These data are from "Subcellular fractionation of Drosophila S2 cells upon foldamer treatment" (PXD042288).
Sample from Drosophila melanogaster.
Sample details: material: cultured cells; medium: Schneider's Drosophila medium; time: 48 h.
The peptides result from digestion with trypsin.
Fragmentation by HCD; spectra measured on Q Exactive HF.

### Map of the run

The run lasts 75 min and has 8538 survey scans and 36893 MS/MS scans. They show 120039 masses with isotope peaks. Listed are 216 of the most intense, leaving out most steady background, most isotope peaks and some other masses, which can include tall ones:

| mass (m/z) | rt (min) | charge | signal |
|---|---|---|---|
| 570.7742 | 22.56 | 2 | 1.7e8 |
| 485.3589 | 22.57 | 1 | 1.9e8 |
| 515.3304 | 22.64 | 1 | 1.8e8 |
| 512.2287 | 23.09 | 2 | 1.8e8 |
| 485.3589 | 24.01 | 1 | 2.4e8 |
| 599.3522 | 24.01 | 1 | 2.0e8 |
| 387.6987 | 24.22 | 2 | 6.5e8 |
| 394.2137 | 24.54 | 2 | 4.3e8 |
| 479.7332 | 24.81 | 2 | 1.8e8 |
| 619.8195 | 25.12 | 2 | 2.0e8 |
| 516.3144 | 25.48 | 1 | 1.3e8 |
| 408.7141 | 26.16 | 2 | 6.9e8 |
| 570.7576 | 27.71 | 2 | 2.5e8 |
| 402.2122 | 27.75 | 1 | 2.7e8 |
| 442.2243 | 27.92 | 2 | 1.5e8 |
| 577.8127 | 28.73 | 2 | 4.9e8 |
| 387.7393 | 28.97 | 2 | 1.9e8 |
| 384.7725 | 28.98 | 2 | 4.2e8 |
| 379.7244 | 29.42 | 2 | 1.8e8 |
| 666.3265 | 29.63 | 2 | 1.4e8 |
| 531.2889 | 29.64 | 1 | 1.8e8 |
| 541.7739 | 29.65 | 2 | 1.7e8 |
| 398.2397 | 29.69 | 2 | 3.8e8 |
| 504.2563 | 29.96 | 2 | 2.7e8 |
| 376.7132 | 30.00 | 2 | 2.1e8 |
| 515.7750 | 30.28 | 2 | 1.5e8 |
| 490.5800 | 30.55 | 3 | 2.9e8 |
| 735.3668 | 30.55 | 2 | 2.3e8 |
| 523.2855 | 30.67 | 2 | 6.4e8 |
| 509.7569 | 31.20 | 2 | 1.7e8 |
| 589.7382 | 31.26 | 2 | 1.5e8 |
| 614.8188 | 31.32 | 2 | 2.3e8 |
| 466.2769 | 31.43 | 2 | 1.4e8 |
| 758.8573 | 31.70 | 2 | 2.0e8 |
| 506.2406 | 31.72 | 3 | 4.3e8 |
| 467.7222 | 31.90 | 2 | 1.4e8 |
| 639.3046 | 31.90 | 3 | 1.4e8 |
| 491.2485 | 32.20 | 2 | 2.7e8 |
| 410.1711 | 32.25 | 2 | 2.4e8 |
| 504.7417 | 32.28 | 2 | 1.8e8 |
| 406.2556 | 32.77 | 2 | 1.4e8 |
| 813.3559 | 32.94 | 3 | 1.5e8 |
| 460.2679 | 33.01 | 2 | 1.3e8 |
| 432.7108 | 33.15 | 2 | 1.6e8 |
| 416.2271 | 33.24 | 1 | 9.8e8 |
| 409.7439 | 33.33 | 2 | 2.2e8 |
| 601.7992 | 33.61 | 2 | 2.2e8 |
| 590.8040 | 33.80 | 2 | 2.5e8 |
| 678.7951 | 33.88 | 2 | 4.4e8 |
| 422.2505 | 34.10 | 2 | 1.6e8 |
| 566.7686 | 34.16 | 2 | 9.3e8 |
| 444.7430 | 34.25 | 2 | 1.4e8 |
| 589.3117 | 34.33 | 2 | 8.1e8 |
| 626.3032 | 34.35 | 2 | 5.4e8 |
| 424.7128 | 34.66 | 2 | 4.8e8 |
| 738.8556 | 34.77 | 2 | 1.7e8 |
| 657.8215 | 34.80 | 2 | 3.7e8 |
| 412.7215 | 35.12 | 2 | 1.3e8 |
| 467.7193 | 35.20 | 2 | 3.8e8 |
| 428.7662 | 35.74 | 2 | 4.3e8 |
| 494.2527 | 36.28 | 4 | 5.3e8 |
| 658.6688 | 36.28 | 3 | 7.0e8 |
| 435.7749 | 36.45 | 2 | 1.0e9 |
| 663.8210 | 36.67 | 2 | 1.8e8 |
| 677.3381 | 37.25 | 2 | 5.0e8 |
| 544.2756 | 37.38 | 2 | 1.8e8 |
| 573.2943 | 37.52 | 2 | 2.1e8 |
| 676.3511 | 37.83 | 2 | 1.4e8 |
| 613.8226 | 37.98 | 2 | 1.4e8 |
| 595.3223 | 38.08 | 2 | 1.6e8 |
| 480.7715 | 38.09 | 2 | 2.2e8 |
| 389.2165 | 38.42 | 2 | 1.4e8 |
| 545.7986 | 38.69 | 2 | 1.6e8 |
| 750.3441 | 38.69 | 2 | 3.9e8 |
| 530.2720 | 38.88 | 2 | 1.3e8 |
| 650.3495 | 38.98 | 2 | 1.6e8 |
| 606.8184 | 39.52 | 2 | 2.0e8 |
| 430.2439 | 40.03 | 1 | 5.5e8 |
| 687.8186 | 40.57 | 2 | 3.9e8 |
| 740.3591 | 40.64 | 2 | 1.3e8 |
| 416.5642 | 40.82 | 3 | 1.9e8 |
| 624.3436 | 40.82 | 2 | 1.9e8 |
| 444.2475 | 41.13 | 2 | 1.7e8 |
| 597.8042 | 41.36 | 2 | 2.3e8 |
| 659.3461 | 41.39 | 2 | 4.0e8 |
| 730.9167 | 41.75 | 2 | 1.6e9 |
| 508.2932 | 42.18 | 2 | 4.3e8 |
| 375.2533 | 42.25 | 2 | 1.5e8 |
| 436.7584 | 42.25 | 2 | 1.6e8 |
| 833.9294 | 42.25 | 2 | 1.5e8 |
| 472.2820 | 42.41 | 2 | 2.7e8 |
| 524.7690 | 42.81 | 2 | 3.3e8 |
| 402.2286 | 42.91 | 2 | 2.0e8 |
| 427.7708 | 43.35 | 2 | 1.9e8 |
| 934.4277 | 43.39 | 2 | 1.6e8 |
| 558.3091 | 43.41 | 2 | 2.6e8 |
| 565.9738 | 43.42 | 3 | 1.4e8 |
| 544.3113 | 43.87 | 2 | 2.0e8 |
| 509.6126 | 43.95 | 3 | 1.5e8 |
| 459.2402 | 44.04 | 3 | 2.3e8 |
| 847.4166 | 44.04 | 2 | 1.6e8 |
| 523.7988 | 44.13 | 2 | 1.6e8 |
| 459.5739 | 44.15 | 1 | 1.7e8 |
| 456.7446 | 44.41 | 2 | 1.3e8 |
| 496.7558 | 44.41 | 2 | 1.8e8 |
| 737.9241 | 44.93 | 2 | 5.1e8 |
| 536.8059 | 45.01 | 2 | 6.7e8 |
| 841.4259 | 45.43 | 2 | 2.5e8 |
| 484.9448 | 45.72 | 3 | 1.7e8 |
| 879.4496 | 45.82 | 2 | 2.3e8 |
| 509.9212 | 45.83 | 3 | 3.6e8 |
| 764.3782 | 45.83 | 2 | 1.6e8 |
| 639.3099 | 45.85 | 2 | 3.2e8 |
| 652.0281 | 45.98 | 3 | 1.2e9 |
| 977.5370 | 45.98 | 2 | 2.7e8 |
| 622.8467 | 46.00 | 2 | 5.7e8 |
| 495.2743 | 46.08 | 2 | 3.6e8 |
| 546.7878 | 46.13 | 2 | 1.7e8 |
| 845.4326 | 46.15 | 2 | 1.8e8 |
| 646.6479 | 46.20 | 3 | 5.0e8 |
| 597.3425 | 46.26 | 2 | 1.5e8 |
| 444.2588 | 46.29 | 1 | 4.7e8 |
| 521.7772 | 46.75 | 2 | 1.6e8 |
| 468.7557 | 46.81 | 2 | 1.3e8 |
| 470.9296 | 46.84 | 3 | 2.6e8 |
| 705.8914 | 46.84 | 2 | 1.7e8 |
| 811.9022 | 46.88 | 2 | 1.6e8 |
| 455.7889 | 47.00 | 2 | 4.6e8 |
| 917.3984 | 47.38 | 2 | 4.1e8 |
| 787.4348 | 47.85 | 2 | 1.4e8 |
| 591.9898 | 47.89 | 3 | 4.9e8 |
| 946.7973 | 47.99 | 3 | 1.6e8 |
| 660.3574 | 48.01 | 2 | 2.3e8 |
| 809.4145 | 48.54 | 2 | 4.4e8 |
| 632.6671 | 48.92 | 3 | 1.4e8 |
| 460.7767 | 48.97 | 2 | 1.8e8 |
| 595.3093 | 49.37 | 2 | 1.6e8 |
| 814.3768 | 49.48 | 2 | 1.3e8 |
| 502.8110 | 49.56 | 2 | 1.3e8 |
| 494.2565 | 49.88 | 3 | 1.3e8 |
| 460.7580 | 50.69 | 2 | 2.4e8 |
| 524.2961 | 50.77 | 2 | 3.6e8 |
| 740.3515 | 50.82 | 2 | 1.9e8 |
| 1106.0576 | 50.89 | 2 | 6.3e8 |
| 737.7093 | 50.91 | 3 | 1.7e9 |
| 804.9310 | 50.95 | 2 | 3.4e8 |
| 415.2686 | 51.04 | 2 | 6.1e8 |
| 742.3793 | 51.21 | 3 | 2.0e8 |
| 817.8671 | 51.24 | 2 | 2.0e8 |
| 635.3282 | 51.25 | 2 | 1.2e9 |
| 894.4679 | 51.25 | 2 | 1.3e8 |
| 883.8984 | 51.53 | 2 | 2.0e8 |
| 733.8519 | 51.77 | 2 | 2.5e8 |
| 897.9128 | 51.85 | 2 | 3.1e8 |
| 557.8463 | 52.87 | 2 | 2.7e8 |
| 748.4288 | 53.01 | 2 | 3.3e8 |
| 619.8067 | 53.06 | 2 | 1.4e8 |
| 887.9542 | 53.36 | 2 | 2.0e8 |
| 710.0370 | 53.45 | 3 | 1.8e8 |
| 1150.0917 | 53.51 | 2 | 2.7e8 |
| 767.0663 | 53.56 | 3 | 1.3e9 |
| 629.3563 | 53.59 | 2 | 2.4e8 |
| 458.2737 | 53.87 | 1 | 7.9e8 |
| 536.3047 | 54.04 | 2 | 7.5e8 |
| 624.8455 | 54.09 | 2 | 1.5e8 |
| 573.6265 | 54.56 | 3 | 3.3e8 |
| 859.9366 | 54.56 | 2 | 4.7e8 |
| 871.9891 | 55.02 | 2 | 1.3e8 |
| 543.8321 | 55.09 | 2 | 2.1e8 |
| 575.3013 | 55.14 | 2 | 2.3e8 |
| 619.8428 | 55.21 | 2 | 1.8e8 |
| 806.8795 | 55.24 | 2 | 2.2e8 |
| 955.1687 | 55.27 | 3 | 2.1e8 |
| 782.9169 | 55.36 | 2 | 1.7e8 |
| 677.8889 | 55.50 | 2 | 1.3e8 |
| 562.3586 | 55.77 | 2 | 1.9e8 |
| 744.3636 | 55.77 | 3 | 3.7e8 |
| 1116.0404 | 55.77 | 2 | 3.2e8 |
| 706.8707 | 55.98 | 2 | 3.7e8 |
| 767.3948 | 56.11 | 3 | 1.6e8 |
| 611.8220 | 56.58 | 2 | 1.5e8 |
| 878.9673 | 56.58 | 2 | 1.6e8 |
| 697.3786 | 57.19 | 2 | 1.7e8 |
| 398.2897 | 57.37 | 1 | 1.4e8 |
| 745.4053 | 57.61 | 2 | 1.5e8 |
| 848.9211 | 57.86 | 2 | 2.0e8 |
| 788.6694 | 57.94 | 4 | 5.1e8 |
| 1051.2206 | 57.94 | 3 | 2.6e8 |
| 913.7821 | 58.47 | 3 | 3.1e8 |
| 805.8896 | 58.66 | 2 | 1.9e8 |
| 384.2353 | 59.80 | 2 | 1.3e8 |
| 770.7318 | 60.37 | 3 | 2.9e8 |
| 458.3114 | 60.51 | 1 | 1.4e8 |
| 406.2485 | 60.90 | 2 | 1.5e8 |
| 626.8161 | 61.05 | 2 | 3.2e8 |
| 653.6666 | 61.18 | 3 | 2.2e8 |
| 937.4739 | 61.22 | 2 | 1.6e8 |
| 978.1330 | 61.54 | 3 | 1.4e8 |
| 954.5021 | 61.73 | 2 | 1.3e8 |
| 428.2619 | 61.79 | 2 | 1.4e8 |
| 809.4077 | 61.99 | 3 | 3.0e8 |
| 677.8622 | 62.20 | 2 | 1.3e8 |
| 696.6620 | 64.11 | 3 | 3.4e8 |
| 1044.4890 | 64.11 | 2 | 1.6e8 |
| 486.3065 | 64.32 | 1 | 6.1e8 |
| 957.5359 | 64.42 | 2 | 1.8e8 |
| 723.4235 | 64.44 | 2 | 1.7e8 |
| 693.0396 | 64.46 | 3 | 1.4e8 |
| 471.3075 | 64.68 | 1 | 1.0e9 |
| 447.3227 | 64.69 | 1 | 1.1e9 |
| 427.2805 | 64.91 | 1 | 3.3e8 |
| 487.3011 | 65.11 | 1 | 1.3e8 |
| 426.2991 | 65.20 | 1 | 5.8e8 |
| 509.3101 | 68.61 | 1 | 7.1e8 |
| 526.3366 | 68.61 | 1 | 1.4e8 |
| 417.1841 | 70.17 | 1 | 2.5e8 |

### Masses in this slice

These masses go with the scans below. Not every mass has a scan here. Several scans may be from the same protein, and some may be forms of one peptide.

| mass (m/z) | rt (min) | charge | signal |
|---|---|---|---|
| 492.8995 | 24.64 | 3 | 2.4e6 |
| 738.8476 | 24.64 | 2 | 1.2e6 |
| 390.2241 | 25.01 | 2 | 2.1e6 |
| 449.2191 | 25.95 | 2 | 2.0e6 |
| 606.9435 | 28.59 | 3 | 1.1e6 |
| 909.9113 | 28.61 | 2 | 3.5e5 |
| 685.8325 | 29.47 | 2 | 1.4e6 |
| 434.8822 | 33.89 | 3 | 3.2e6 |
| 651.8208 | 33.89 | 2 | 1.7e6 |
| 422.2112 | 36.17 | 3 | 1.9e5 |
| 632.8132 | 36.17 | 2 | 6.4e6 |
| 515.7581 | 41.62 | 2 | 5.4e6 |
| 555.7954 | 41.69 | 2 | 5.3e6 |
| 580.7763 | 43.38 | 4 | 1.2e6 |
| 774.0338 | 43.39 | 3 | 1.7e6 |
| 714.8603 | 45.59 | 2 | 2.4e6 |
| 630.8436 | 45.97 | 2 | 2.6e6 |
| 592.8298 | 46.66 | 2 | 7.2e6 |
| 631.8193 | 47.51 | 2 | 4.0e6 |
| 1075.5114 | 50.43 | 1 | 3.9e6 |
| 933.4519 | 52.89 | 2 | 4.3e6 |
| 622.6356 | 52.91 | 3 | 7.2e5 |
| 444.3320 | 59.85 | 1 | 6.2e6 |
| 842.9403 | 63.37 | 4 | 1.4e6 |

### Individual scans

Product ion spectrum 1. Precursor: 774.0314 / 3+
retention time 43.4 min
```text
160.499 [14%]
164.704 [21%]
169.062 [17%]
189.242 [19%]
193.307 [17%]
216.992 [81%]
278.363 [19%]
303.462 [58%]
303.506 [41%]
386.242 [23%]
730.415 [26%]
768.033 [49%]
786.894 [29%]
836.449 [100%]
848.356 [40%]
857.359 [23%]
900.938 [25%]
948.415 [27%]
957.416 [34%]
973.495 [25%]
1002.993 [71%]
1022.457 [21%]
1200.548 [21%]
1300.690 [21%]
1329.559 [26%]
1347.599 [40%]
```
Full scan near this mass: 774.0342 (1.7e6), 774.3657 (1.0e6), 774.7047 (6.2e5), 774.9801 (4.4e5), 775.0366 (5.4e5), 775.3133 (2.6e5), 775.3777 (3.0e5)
Ion assignments: 836.449 y8; 973.495 y9; 786.894 y14(2+); 900.938 y16(2+); 1002.993 y18(2+); 1347.599 b12; 857.359 b16(2+); 957.416 b18(2+); 169.062 b2-H2O; 1200.548 b11-H2O; 1329.559 b12-H2O; 848.356 b16-H2O(2+); 948.415 b18-H2O(2+); 768.033 precursor-H2O(3+)
Best hit: EGEGFEVNREAEHGGDVTFLK (0.90)
Protein: Tyrosine--tRNA ligase (TyrRS, Q9VV60)

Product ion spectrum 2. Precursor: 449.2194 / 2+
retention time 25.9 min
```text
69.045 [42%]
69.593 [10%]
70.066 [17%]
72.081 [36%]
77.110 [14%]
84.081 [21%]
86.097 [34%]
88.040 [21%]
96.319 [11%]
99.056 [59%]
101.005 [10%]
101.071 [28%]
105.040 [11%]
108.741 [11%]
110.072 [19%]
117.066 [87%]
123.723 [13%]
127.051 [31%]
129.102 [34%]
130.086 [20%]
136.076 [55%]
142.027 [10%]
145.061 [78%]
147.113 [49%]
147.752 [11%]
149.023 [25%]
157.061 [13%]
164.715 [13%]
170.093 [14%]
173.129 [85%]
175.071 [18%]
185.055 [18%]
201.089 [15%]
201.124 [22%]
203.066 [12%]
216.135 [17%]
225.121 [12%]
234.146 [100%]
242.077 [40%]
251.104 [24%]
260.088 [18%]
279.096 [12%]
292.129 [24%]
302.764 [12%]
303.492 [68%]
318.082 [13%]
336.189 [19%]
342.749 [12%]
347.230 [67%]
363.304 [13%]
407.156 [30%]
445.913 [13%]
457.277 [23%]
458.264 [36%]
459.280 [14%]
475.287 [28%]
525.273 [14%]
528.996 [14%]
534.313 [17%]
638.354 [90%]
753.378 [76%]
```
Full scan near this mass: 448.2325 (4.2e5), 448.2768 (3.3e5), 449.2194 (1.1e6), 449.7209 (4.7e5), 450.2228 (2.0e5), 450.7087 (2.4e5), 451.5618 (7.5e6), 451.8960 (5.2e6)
Ion assignments: 147.113 y1; 234.146 y2; 347.230 y3; 475.287 y4; 638.354 y5; 753.378 y6; 145.061 b2; 260.088 b3; 129.102 y1-H2O; 130.086 y1-NH3; 216.135 y2-H2O; 457.277 y4-H2O; 458.264 y4-NH3; 127.051 b2-H2O; 242.077 b3-H2O; 117.066 a2; 173.129 LS-CO internal; 175.071 SD-CO internal; 185.055 SD-H2O internal; 201.124 LS internal; 203.066 SD internal; 251.104 DY-CO internal; 279.096 DY internal; 292.129 YQ internal; 407.156 DYQ internal; 84.081 immonium K-NH3; 86.097 immonium L/I; 88.040 immonium D; 101.071 immonium Q; 136.076 immonium Y
Best hit: GSDYQLSK (0.99)
Protein: Tyrosine--tRNA ligase (TyrRS, Q9VV60)

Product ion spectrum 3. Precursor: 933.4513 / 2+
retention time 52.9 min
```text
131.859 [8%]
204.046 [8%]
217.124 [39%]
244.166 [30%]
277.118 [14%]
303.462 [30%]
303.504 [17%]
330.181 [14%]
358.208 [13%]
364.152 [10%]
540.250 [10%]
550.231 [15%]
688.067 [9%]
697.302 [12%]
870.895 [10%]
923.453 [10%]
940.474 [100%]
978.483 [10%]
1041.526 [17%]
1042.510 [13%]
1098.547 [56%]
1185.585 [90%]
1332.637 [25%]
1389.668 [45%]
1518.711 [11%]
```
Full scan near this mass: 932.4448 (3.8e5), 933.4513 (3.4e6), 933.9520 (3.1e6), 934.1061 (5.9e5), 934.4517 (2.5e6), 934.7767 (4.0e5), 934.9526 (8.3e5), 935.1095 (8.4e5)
Ion assignments: 244.166 y2; 358.208 y3; 940.474 y8; 1041.526 y9; 1098.547 y10; 1185.585 y11; 1332.637 y12; 1389.668 y13; 1518.711 y14; 923.453 y8-NH3; 330.181 b3-H2O; 277.118 FE internal; 364.152 SFE internal
Best hit: LSFEGFSGTPDEQLNPK (0.99)
Protein: Tyrosine--tRNA ligase (TyrRS, Q9VV60)

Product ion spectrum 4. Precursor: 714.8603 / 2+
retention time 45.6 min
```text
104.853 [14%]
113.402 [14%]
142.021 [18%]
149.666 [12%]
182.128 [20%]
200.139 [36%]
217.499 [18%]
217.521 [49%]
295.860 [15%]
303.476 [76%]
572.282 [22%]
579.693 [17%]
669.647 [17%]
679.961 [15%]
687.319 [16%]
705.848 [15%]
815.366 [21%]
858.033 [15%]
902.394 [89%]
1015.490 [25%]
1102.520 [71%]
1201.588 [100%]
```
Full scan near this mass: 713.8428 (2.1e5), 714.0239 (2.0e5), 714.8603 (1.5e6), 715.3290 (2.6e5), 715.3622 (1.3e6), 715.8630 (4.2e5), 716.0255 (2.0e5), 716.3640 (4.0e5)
Ion assignments: 572.282 y4; 687.319 y5; 815.366 y6; 902.394 y7; 1015.490 y8; 1102.520 y9; 1201.588 y10; 200.139 a2; 705.848 precursor-H2O(2+)
Best hit: QVVSISQDSFYR (0.99)
Protein: Uridine-cytidine kinase (Uck, Q9VC99)

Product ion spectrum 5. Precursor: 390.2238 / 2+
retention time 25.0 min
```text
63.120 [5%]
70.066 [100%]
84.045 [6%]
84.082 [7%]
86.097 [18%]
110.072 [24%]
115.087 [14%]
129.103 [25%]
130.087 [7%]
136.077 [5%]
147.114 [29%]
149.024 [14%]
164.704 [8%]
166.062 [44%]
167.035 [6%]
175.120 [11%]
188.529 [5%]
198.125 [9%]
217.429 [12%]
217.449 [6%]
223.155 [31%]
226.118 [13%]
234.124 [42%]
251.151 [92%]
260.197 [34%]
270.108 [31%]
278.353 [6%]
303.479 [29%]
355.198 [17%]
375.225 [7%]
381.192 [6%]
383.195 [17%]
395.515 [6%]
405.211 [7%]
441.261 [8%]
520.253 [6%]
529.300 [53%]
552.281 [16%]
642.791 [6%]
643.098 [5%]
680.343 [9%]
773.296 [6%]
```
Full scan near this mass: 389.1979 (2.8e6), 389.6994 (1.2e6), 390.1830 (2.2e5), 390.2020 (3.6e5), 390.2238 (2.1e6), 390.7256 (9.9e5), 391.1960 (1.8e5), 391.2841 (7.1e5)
Ion assignments: 147.114 y1; 260.197 y2; 375.225 y3; 529.300 y5; 251.151 b2; 520.253 b5; 129.103 y1-H2O; 130.087 y1-NH3; 223.155 a2; 270.108 PGD internal; 383.195 PGDL internal; 70.066 immonium P; 84.082 immonium K-NH3; 86.097 immonium L/I; 110.072 immonium H
Best hit: LHPGDLK (0.95)
Protein: Tyrosine--tRNA ligase (TyrRS, Q9VV60)

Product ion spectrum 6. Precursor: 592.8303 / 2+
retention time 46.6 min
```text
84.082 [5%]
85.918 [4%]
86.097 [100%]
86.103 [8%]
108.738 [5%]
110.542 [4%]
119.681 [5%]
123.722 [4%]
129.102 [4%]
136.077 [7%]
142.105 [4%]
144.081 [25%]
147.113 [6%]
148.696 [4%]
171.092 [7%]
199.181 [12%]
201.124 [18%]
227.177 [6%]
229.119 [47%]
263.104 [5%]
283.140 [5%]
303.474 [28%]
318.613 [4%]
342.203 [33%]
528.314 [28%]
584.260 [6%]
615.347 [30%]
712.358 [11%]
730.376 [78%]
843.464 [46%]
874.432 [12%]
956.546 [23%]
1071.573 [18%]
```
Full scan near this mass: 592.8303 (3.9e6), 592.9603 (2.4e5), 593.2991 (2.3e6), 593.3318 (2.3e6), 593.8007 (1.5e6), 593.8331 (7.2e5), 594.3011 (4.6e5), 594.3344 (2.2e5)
Ion assignments: 147.113 y1; 528.314 y5; 615.347 y6; 730.376 y7; 843.464 y8; 956.546 y9; 1071.573 y10; 229.119 b2; 342.203 b3; 129.102 y1-H2O; 712.358 y7-H2O; 201.124 a2; 199.181 LL-CO internal; 227.177 LL internal; 283.140 PAN internal; 84.082 immonium K-NH3; 86.097 immonium L/I
Best hit: IDLLDSPANVK (0.99)
Protein: Tyrosine--tRNA ligase (TyrRS, Q9VV60)

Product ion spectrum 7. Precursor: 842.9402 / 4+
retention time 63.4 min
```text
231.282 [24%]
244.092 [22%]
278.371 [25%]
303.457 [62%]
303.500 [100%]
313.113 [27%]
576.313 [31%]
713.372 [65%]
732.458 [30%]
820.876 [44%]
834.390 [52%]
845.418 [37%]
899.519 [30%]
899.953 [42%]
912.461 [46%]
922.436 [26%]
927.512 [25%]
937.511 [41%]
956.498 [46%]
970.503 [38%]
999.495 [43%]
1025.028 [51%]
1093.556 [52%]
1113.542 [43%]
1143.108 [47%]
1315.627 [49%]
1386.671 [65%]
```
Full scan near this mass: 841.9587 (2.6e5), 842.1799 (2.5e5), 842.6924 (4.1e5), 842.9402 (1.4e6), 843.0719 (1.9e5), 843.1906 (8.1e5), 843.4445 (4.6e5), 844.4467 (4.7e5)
Ion assignments: 576.313 y5; 713.372 y6; 912.461 y8; 999.495 y9; 1113.542 y10; 1315.627 y12; 1386.671 y13; 899.953 y17(2+); 956.498 y18(2+); 1025.028 y19(2+); 1093.556 y20(2+); 1143.108 y21(2+); 937.511 y26(3+); 244.092 b3
Best hit: GADNTVAIDLIVHHIGEILATTNSAQHSNTVR at M+1 (0.85)
Protein: Uridine-cytidine kinase (Uck, Q9VC99)

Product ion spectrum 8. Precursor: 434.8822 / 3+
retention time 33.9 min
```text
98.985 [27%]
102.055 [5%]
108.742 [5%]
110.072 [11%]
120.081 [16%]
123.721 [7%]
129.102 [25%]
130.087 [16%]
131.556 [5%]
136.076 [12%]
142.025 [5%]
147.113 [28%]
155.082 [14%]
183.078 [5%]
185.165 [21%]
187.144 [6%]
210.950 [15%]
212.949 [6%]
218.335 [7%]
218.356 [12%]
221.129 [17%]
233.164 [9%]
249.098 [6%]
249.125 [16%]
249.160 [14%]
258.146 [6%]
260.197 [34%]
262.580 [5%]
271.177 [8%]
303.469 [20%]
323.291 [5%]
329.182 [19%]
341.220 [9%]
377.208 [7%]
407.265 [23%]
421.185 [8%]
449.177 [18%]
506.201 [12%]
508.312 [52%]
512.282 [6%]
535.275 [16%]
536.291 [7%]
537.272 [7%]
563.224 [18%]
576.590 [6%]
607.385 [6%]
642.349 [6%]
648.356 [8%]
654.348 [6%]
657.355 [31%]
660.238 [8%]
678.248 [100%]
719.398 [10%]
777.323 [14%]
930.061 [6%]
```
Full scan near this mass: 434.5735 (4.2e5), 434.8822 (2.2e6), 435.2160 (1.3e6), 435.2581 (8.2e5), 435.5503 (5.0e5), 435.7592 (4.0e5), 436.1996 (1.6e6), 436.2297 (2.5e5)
Ion assignments: 147.113 y1; 260.197 y2; 407.265 y3; 508.312 y4; 607.385 y5; 129.102 y1-H2O; 130.087 y1-NH3; 183.078 b2-H2O; 449.177 b4-H2O; 506.201 b5-H2O; 563.224 b6-H2O; 678.248 b7-H2O; 777.323 b8-H2O; 102.055 a1; 221.129 TF-CO internal; 249.125 TF internal; 110.072 immonium H; 120.081 immonium F
Best hit: EAEHGGDVTFLK (0.90)
Protein: Tyrosine--tRNA ligase (TyrRS, Q9VV60)

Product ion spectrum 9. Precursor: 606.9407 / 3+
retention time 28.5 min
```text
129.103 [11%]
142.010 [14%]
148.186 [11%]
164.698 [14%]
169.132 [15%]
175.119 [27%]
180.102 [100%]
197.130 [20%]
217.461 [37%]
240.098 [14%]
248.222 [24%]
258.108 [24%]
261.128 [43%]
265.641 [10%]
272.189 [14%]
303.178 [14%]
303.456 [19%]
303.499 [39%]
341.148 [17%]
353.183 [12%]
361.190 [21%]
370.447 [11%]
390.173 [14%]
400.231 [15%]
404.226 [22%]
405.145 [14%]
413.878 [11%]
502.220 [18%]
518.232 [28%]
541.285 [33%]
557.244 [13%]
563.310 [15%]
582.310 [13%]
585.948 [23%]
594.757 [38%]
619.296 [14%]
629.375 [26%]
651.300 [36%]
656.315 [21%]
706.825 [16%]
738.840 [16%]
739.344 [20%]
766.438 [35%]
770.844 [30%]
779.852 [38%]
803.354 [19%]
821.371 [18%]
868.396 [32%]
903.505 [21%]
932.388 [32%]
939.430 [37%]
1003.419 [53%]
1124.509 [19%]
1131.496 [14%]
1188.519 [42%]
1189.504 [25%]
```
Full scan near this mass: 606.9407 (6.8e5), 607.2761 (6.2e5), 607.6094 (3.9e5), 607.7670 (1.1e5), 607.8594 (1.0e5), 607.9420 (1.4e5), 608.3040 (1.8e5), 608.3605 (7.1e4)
Ion assignments: 175.119 y1; 303.178 y2; 404.226 y3; 541.285 y4; 656.315 y5; 803.354 y6; 932.388 y7; 1003.419 y8; 502.220 y8(2+); 1131.496 y9; 1188.519 y10; 594.757 y10(2+); 651.300 y11(2+); 779.852 y13(2+); 261.128 b2; 390.173 b3; 518.232 b4; 868.396 y7-CH4SO; 939.430 y8-CH4SO; 557.244 y9-H2O(2+); 1124.509 y10-CH4SO; 706.825 y12-NH3(2+); 770.844 y13-H2O(2+); 197.130 b2-CH4SO; 240.098 EQ-H2O internal; 258.108 EQ internal; 405.145 M(+15.99)EQ internal
Best hit: IM(+15.99)EQLGQAEM(+15.99)DHTQR (0.99)
Protein: Uridine-cytidine kinase (Uck, Q9VC99)

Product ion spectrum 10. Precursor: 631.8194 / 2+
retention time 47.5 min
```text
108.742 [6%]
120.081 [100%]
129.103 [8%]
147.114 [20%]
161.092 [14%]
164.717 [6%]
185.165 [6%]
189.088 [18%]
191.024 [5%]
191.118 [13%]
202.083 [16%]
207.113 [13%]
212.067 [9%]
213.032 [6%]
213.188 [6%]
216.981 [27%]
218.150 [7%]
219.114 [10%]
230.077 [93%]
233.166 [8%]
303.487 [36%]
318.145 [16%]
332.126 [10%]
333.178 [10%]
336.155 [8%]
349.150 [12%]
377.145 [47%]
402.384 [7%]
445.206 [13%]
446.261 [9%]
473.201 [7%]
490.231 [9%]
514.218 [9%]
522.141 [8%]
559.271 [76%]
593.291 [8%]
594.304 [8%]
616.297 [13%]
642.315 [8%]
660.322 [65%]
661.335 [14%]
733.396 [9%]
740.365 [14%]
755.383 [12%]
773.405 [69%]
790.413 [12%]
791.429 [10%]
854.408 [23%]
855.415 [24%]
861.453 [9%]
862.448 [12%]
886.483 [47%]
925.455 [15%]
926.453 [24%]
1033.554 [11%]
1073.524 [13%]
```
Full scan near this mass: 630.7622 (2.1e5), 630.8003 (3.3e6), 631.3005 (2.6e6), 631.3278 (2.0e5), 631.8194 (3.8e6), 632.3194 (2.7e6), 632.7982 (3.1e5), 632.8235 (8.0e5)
Ion assignments: 147.114 y1; 333.178 y3; 559.271 y5; 660.322 y6; 773.405 y7; 886.483 y8; 1033.554 y9; 230.077 b2; 377.145 b3; 490.231 b4; 129.103 y1-H2O; 642.315 y6-H2O; 755.383 y7-H2O; 212.067 b2-H2O; 473.201 b4-NH3; 202.083 a2; 349.150 a3; 120.081 immonium F
Best hit: DNFLLTPEGEK (0.99)
Protein: Tyrosine--tRNA ligase (TyrRS, Q9VV60)
Looks chimeric with: TSFANFM(+15.99)DIAK (2+, m/z 630.80): 189.088 b2; 218.150 y2; 336.155 b3; 446.261 y4; 740.365 y6; 854.408 y7

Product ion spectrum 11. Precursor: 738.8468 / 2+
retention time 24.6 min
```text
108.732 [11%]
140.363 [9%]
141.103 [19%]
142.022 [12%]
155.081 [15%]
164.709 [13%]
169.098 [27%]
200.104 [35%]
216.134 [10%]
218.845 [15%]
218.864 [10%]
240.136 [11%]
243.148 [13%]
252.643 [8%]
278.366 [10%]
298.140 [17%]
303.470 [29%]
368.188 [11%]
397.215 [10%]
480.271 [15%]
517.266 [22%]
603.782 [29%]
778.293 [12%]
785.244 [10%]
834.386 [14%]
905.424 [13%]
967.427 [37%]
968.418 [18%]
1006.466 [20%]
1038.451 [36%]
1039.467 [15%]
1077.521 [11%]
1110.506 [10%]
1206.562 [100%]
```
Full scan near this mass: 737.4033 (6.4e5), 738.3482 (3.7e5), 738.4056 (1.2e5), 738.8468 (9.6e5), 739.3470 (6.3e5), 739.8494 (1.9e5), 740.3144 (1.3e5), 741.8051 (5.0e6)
Ion assignments: 480.271 y4; 967.427 y9; 1038.451 y10; 1206.562 y12; 603.782 y12(2+); 200.104 b3; 368.188 b5; 141.103 AP-CO internal; 169.098 AP internal; 240.136 AAP internal
Best hit: AGAAPAAGADEDAPHR (0.90)
Protein: Tyrosine--tRNA ligase (TyrRS, Q9VV60)

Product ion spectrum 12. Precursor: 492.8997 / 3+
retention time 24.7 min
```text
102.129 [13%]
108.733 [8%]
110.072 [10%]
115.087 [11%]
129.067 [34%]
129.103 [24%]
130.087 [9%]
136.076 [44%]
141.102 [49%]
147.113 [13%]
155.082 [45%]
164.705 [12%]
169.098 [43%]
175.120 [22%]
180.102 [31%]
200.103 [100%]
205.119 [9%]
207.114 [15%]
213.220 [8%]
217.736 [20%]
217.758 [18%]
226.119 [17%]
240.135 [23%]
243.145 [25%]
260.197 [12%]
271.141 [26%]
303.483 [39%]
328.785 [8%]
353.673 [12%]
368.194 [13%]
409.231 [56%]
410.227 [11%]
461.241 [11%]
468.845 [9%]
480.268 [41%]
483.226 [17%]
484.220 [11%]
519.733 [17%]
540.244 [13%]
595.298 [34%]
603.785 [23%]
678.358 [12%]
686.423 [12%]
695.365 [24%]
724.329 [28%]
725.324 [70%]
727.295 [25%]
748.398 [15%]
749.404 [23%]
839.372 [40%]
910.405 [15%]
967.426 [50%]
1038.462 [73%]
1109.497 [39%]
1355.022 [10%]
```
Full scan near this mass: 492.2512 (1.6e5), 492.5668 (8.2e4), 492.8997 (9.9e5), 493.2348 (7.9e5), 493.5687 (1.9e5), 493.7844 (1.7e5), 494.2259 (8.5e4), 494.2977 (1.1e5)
The same neutral mass as scan 11, in a different charge state and at about the same time. Recurring here: that scan's b3, b5, y4, y9, y10 and y12(2+).
Ion assignments: 175.120 y1; 409.231 y3; 205.119 y3(2+); 480.268 y4; 595.298 y5; 724.329 y6; 839.372 y7; 910.405 y8; 967.426 y9; 484.220 y9(2+); 1038.462 y10; 519.733 y10(2+); 1109.497 y11; 603.785 y12(2+); 129.067 b2; 200.103 b3; 271.141 b4; 368.194 b5; 353.673 y6-H2O(2+); 243.145 a4; 141.102 AP-CO internal; 169.098 AP internal; 240.135 AAP internal; 110.072 immonium H
Best hit: AGAAPAAGADEDAPHR (0.99)
Protein: Tyrosine--tRNA ligase (TyrRS, Q9VV60)

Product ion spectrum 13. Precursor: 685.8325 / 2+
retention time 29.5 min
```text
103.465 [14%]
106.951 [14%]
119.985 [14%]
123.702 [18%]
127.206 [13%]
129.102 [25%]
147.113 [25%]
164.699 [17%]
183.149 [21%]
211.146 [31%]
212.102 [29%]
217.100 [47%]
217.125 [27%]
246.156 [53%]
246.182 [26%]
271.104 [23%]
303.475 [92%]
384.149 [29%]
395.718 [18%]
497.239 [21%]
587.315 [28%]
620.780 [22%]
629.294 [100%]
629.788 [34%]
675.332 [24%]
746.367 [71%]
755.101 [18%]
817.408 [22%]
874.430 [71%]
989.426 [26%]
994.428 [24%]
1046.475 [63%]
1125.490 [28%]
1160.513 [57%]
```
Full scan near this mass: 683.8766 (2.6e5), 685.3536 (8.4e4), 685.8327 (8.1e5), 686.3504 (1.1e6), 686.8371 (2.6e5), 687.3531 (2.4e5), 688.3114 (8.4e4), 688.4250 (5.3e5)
Ion assignments: 147.113 y1; 246.182 y2; 675.332 y6; 746.367 y7; 817.408 y8; 874.430 y9; 1046.475 y11; 1160.513 y12; 629.294 y13(2+); 211.146 b2; 497.239 b5; 1125.490 b12; 129.102 y1-H2O; 620.780 y13-NH3(2+); 183.149 a2; 212.102 PN internal
Best hit: LPNGDGAAANDEVK (0.99)
Protein: Uridine-cytidine kinase (Uck, Q9VC99)

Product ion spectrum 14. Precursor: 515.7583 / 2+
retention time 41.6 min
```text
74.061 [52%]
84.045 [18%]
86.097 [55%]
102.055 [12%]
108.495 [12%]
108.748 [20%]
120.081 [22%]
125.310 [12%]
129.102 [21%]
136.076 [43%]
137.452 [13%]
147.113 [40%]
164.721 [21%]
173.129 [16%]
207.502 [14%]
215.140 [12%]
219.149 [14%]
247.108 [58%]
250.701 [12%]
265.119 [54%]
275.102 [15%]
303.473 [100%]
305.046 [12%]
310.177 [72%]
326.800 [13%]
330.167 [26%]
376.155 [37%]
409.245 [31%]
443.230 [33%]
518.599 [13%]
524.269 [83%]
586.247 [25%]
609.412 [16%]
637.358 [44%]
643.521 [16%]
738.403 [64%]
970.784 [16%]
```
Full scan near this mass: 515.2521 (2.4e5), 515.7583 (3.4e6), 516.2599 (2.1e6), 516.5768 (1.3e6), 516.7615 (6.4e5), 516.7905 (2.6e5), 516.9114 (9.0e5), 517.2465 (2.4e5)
Ion assignments: 147.113 y1; 310.177 y2; 409.245 y3; 524.269 y4; 637.358 y5; 738.403 y6; 129.102 y1-H2O; 275.102 b2-H2O; 376.155 b3-H2O; 102.055 a1; 265.119 a2; 215.140 TL internal; 330.167 TLD internal; 74.061 immonium T; 84.045 immonium E-H2O; 86.097 immonium L/I; 136.076 immonium Y
Best hit: EYTLDVYK (0.99)
Protein: Tyrosine--tRNA ligase (TyrRS, Q9VV60)

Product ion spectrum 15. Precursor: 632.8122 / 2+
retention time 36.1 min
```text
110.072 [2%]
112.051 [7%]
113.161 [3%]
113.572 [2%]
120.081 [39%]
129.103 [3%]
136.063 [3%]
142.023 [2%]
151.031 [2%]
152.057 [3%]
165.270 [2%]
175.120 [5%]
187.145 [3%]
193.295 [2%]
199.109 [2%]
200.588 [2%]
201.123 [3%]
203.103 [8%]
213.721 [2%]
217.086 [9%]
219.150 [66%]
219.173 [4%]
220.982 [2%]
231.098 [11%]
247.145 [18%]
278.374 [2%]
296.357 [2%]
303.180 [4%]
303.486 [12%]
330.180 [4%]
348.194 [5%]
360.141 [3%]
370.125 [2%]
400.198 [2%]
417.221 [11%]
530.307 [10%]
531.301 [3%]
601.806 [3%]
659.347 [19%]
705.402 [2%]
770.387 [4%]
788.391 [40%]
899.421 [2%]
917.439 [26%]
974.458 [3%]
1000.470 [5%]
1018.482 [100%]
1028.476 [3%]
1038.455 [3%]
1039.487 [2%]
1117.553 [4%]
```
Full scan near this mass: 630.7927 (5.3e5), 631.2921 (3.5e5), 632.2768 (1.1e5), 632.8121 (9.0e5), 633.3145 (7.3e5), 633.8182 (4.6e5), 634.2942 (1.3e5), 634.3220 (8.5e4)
Ion assignments: 175.120 y1; 303.180 y2; 417.221 y3; 530.307 y4; 659.347 y5; 330.180 y5(2+); 788.391 y6; 917.439 y7; 1018.482 y8; 1117.553 y9; 247.145 b2; 348.194 b3; 400.198 y3-NH3; 770.387 y6-H2O; 899.421 y7-H2O; 1000.470 y8-H2O; 219.150 a2; 201.123 VT internal; 203.103 TE-CO internal; 231.098 TE internal; 360.141 TEE internal; 120.081 immonium F
Best hit: FVTEEELNQR (0.99)
Protein: Tyrosine--tRNA ligase (TyrRS, Q9VV60)

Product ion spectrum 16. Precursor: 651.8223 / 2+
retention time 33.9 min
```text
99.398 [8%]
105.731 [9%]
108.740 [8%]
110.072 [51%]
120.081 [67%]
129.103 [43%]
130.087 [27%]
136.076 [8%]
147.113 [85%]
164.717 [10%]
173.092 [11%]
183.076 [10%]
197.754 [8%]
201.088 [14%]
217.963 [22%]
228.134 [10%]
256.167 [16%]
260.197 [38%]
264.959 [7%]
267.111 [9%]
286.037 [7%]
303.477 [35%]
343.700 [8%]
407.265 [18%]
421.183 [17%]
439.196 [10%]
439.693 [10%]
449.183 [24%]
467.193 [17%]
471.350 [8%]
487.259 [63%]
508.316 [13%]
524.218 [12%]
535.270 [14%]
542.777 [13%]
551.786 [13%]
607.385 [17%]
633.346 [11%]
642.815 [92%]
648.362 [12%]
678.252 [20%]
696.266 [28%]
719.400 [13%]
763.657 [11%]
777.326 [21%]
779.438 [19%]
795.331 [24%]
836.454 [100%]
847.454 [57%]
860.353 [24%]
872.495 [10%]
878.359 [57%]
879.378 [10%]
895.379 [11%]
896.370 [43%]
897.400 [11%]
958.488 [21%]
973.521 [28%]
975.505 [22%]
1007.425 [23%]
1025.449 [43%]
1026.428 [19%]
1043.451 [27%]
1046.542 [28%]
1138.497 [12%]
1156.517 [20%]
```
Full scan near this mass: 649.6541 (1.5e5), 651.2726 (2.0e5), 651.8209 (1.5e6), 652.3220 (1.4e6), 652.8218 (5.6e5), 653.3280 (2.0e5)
The same neutral mass as scan 8, in a different charge state and at about the same time. The peaks in common include that scan's y1, y2, y3, y4 and y5.
Ion assignments: 147.113 y1; 260.197 y2; 407.265 y3; 508.316 y4; 607.385 y5; 779.438 y7; 836.454 y8; 973.521 y9; 487.259 y9(2+); 551.786 y10(2+); 201.088 b2; 467.193 b4; 524.218 b5; 696.266 b7; 795.331 b8; 896.370 b9; 1043.451 b10; 1156.517 b11; 129.103 y1-H2O; 130.087 y1-NH3; 542.777 y10-H2O(2+); 183.076 b2-H2O; 449.183 b4-H2O; 678.252 b7-H2O; 777.326 b8-H2O; 878.359 b9-H2O; 439.693 b9-H2O(2+); 1025.449 b10-H2O; 1138.497 b11-H2O; 173.092 a2; 439.196 a4; 642.815 precursor-H2O(2+); 267.111 EH internal; 110.072 immonium H; 120.081 immonium F
Best hit: EAEHGGDVTFLK (0.99)
Protein: Tyrosine--tRNA ligase (TyrRS, Q9VV60)
Looks chimeric with: VGVAQGAALSATEK (2+, m/z 651.36): 256.167 b3; 648.362 y6; 719.400 y7; 847.454 y9

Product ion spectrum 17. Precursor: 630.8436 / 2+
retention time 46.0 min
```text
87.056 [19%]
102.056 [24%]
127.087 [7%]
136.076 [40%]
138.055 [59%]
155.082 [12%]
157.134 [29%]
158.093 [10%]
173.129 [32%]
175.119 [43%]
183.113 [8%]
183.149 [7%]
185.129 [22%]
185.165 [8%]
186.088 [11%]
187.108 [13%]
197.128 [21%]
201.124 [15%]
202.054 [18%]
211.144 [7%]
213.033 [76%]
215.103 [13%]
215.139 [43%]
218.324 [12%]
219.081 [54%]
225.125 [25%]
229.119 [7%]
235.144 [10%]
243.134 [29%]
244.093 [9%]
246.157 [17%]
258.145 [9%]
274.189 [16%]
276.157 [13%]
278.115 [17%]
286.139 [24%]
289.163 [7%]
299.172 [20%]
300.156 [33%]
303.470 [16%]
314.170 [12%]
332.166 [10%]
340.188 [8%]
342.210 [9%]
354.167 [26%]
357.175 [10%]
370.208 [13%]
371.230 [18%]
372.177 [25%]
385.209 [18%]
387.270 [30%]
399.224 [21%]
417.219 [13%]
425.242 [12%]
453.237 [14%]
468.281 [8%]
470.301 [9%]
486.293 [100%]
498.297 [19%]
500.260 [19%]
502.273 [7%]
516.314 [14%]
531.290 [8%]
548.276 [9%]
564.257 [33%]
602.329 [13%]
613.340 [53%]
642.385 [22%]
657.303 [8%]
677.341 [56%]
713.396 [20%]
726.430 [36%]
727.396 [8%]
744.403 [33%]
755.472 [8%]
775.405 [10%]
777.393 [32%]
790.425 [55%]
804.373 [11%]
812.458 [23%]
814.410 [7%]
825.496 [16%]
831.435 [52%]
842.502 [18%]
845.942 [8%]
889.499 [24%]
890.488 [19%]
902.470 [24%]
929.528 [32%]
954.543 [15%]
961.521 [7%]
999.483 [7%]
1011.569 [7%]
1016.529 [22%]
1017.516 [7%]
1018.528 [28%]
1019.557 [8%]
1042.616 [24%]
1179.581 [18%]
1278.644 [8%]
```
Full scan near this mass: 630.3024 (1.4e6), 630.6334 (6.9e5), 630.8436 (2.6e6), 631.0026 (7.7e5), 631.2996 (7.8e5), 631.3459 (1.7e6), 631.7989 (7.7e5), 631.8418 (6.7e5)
Ion assignments: 276.157 y2; 486.293 y4; 642.385 y6; 755.472 y7; 842.502 y8; 929.528 y9; 1042.616 y10; 219.081 b2; 332.166 b3; 775.405 b8; 258.145 y2-H2O; 371.230 y3-H2O; 468.281 y4-H2O; 155.082 b2-CH4SO; 102.056 immonium E
Best hit: AM(+15.99)LSSIGVPLEK (0.90)
Protein: Tyrosine--tRNA ligase (TyrRS, Q9VV60)

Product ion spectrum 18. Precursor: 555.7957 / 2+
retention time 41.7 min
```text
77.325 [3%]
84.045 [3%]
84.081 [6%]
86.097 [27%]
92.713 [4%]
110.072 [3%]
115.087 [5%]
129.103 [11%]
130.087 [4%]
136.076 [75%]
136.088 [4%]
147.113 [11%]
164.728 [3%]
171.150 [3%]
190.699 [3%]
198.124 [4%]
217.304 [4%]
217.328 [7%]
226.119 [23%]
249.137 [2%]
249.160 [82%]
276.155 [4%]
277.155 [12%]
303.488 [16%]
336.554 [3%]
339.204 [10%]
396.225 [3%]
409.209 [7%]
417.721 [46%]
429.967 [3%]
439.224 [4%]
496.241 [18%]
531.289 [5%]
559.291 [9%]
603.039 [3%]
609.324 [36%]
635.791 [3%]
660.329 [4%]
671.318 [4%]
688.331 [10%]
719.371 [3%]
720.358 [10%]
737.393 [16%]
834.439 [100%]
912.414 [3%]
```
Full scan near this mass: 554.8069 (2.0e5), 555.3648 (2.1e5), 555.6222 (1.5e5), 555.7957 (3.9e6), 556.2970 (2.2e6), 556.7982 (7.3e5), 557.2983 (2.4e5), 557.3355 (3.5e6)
Ion assignments: 147.113 y1; 276.155 y2; 439.224 y3; 496.241 y4; 609.324 y5; 737.393 y6; 834.439 y7; 417.721 y7(2+); 277.155 b2; 129.103 y1-H2O; 130.087 y1-NH3; 719.371 y6-H2O; 720.358 y6-NH3; 409.209 y7-NH3(2+); 249.160 a2; 198.124 PQ-CO internal; 226.119 PQ internal; 339.204 LPQ internal; 396.225 PQLG internal; 559.291 PQLGY internal; 688.331 PQLGYE internal; 84.045 immonium E-H2O; 84.081 immonium K-NH3; 86.097 immonium L/I; 136.076 immonium Y
Best hit: YLPQLGYEK (0.99)
Protein: Tyrosine--tRNA ligase (TyrRS, Q9VV60)

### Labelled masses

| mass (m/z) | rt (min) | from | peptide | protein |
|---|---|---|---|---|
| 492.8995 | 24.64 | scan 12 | AGAAPAAGADEDAPHR | TyrRS |
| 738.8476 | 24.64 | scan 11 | AGAAPAAGADEDAPHR | TyrRS |
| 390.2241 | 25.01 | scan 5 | LHPGDLK | TyrRS |
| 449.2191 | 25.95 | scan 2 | GSDYQLSK | TyrRS |
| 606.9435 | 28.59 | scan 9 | IM(+15.99)EQLGQAEM(+15.99)DHTQR | Uck |
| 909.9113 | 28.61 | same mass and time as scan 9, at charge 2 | IM(+15.99)EQLGQAEM(+15.99)DHTQR | Uck |
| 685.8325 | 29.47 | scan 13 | LPNGDGAAANDEVK | Uck |
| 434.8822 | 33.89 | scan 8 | EAEHGGDVTFLK | TyrRS |
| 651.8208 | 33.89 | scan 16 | EAEHGGDVTFLK | TyrRS |
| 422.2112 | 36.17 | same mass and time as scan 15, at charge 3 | FVTEEELNQR | TyrRS |
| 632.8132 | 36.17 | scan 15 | FVTEEELNQR | TyrRS |
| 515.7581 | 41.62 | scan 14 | EYTLDVYK | TyrRS |
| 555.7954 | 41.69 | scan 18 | YLPQLGYEK | TyrRS |
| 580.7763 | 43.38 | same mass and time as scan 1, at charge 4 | EGEGFEVNREAEHGGDVTFLK | TyrRS |
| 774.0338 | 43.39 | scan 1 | EGEGFEVNREAEHGGDVTFLK | TyrRS |
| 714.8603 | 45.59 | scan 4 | QVVSISQDSFYR | Uck |
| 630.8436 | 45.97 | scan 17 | AM(+15.99)LSSIGVPLEK | TyrRS |
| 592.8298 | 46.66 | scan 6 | IDLLDSPANVK | TyrRS |
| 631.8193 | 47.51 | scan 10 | DNFLLTPEGEK | TyrRS |
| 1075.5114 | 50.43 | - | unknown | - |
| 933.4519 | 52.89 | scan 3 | LSFEGFSGTPDEQLNPK | TyrRS |
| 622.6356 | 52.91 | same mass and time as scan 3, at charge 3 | LSFEGFSGTPDEQLNPK | TyrRS |
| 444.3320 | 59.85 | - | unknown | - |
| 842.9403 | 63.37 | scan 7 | GADNTVAIDLIVHHIGEILATTNSAQHSNTVR at M+1 | Uck |

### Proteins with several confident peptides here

- Scans 1, 2, 3, 5, 6, 8, 10, 11, 12, 14, 15, 16, 17 and 18: 12 peptides of Tyrosine--tRNA ligase (TyrRS, Q9VV60). These scans cover residues 102-113, 119-134, 197-205, 231-241, 273-293, 306-312, 351-366, 408-417, 465-481 and 504-514 of its 525 residues.
- Scans 4, 7, 9 and 13: 4 peptides of Uridine-cytidine kinase (Uck, Q9VC99). These scans cover residues 12-25, 47-73 and 219-250 of its 260 residues.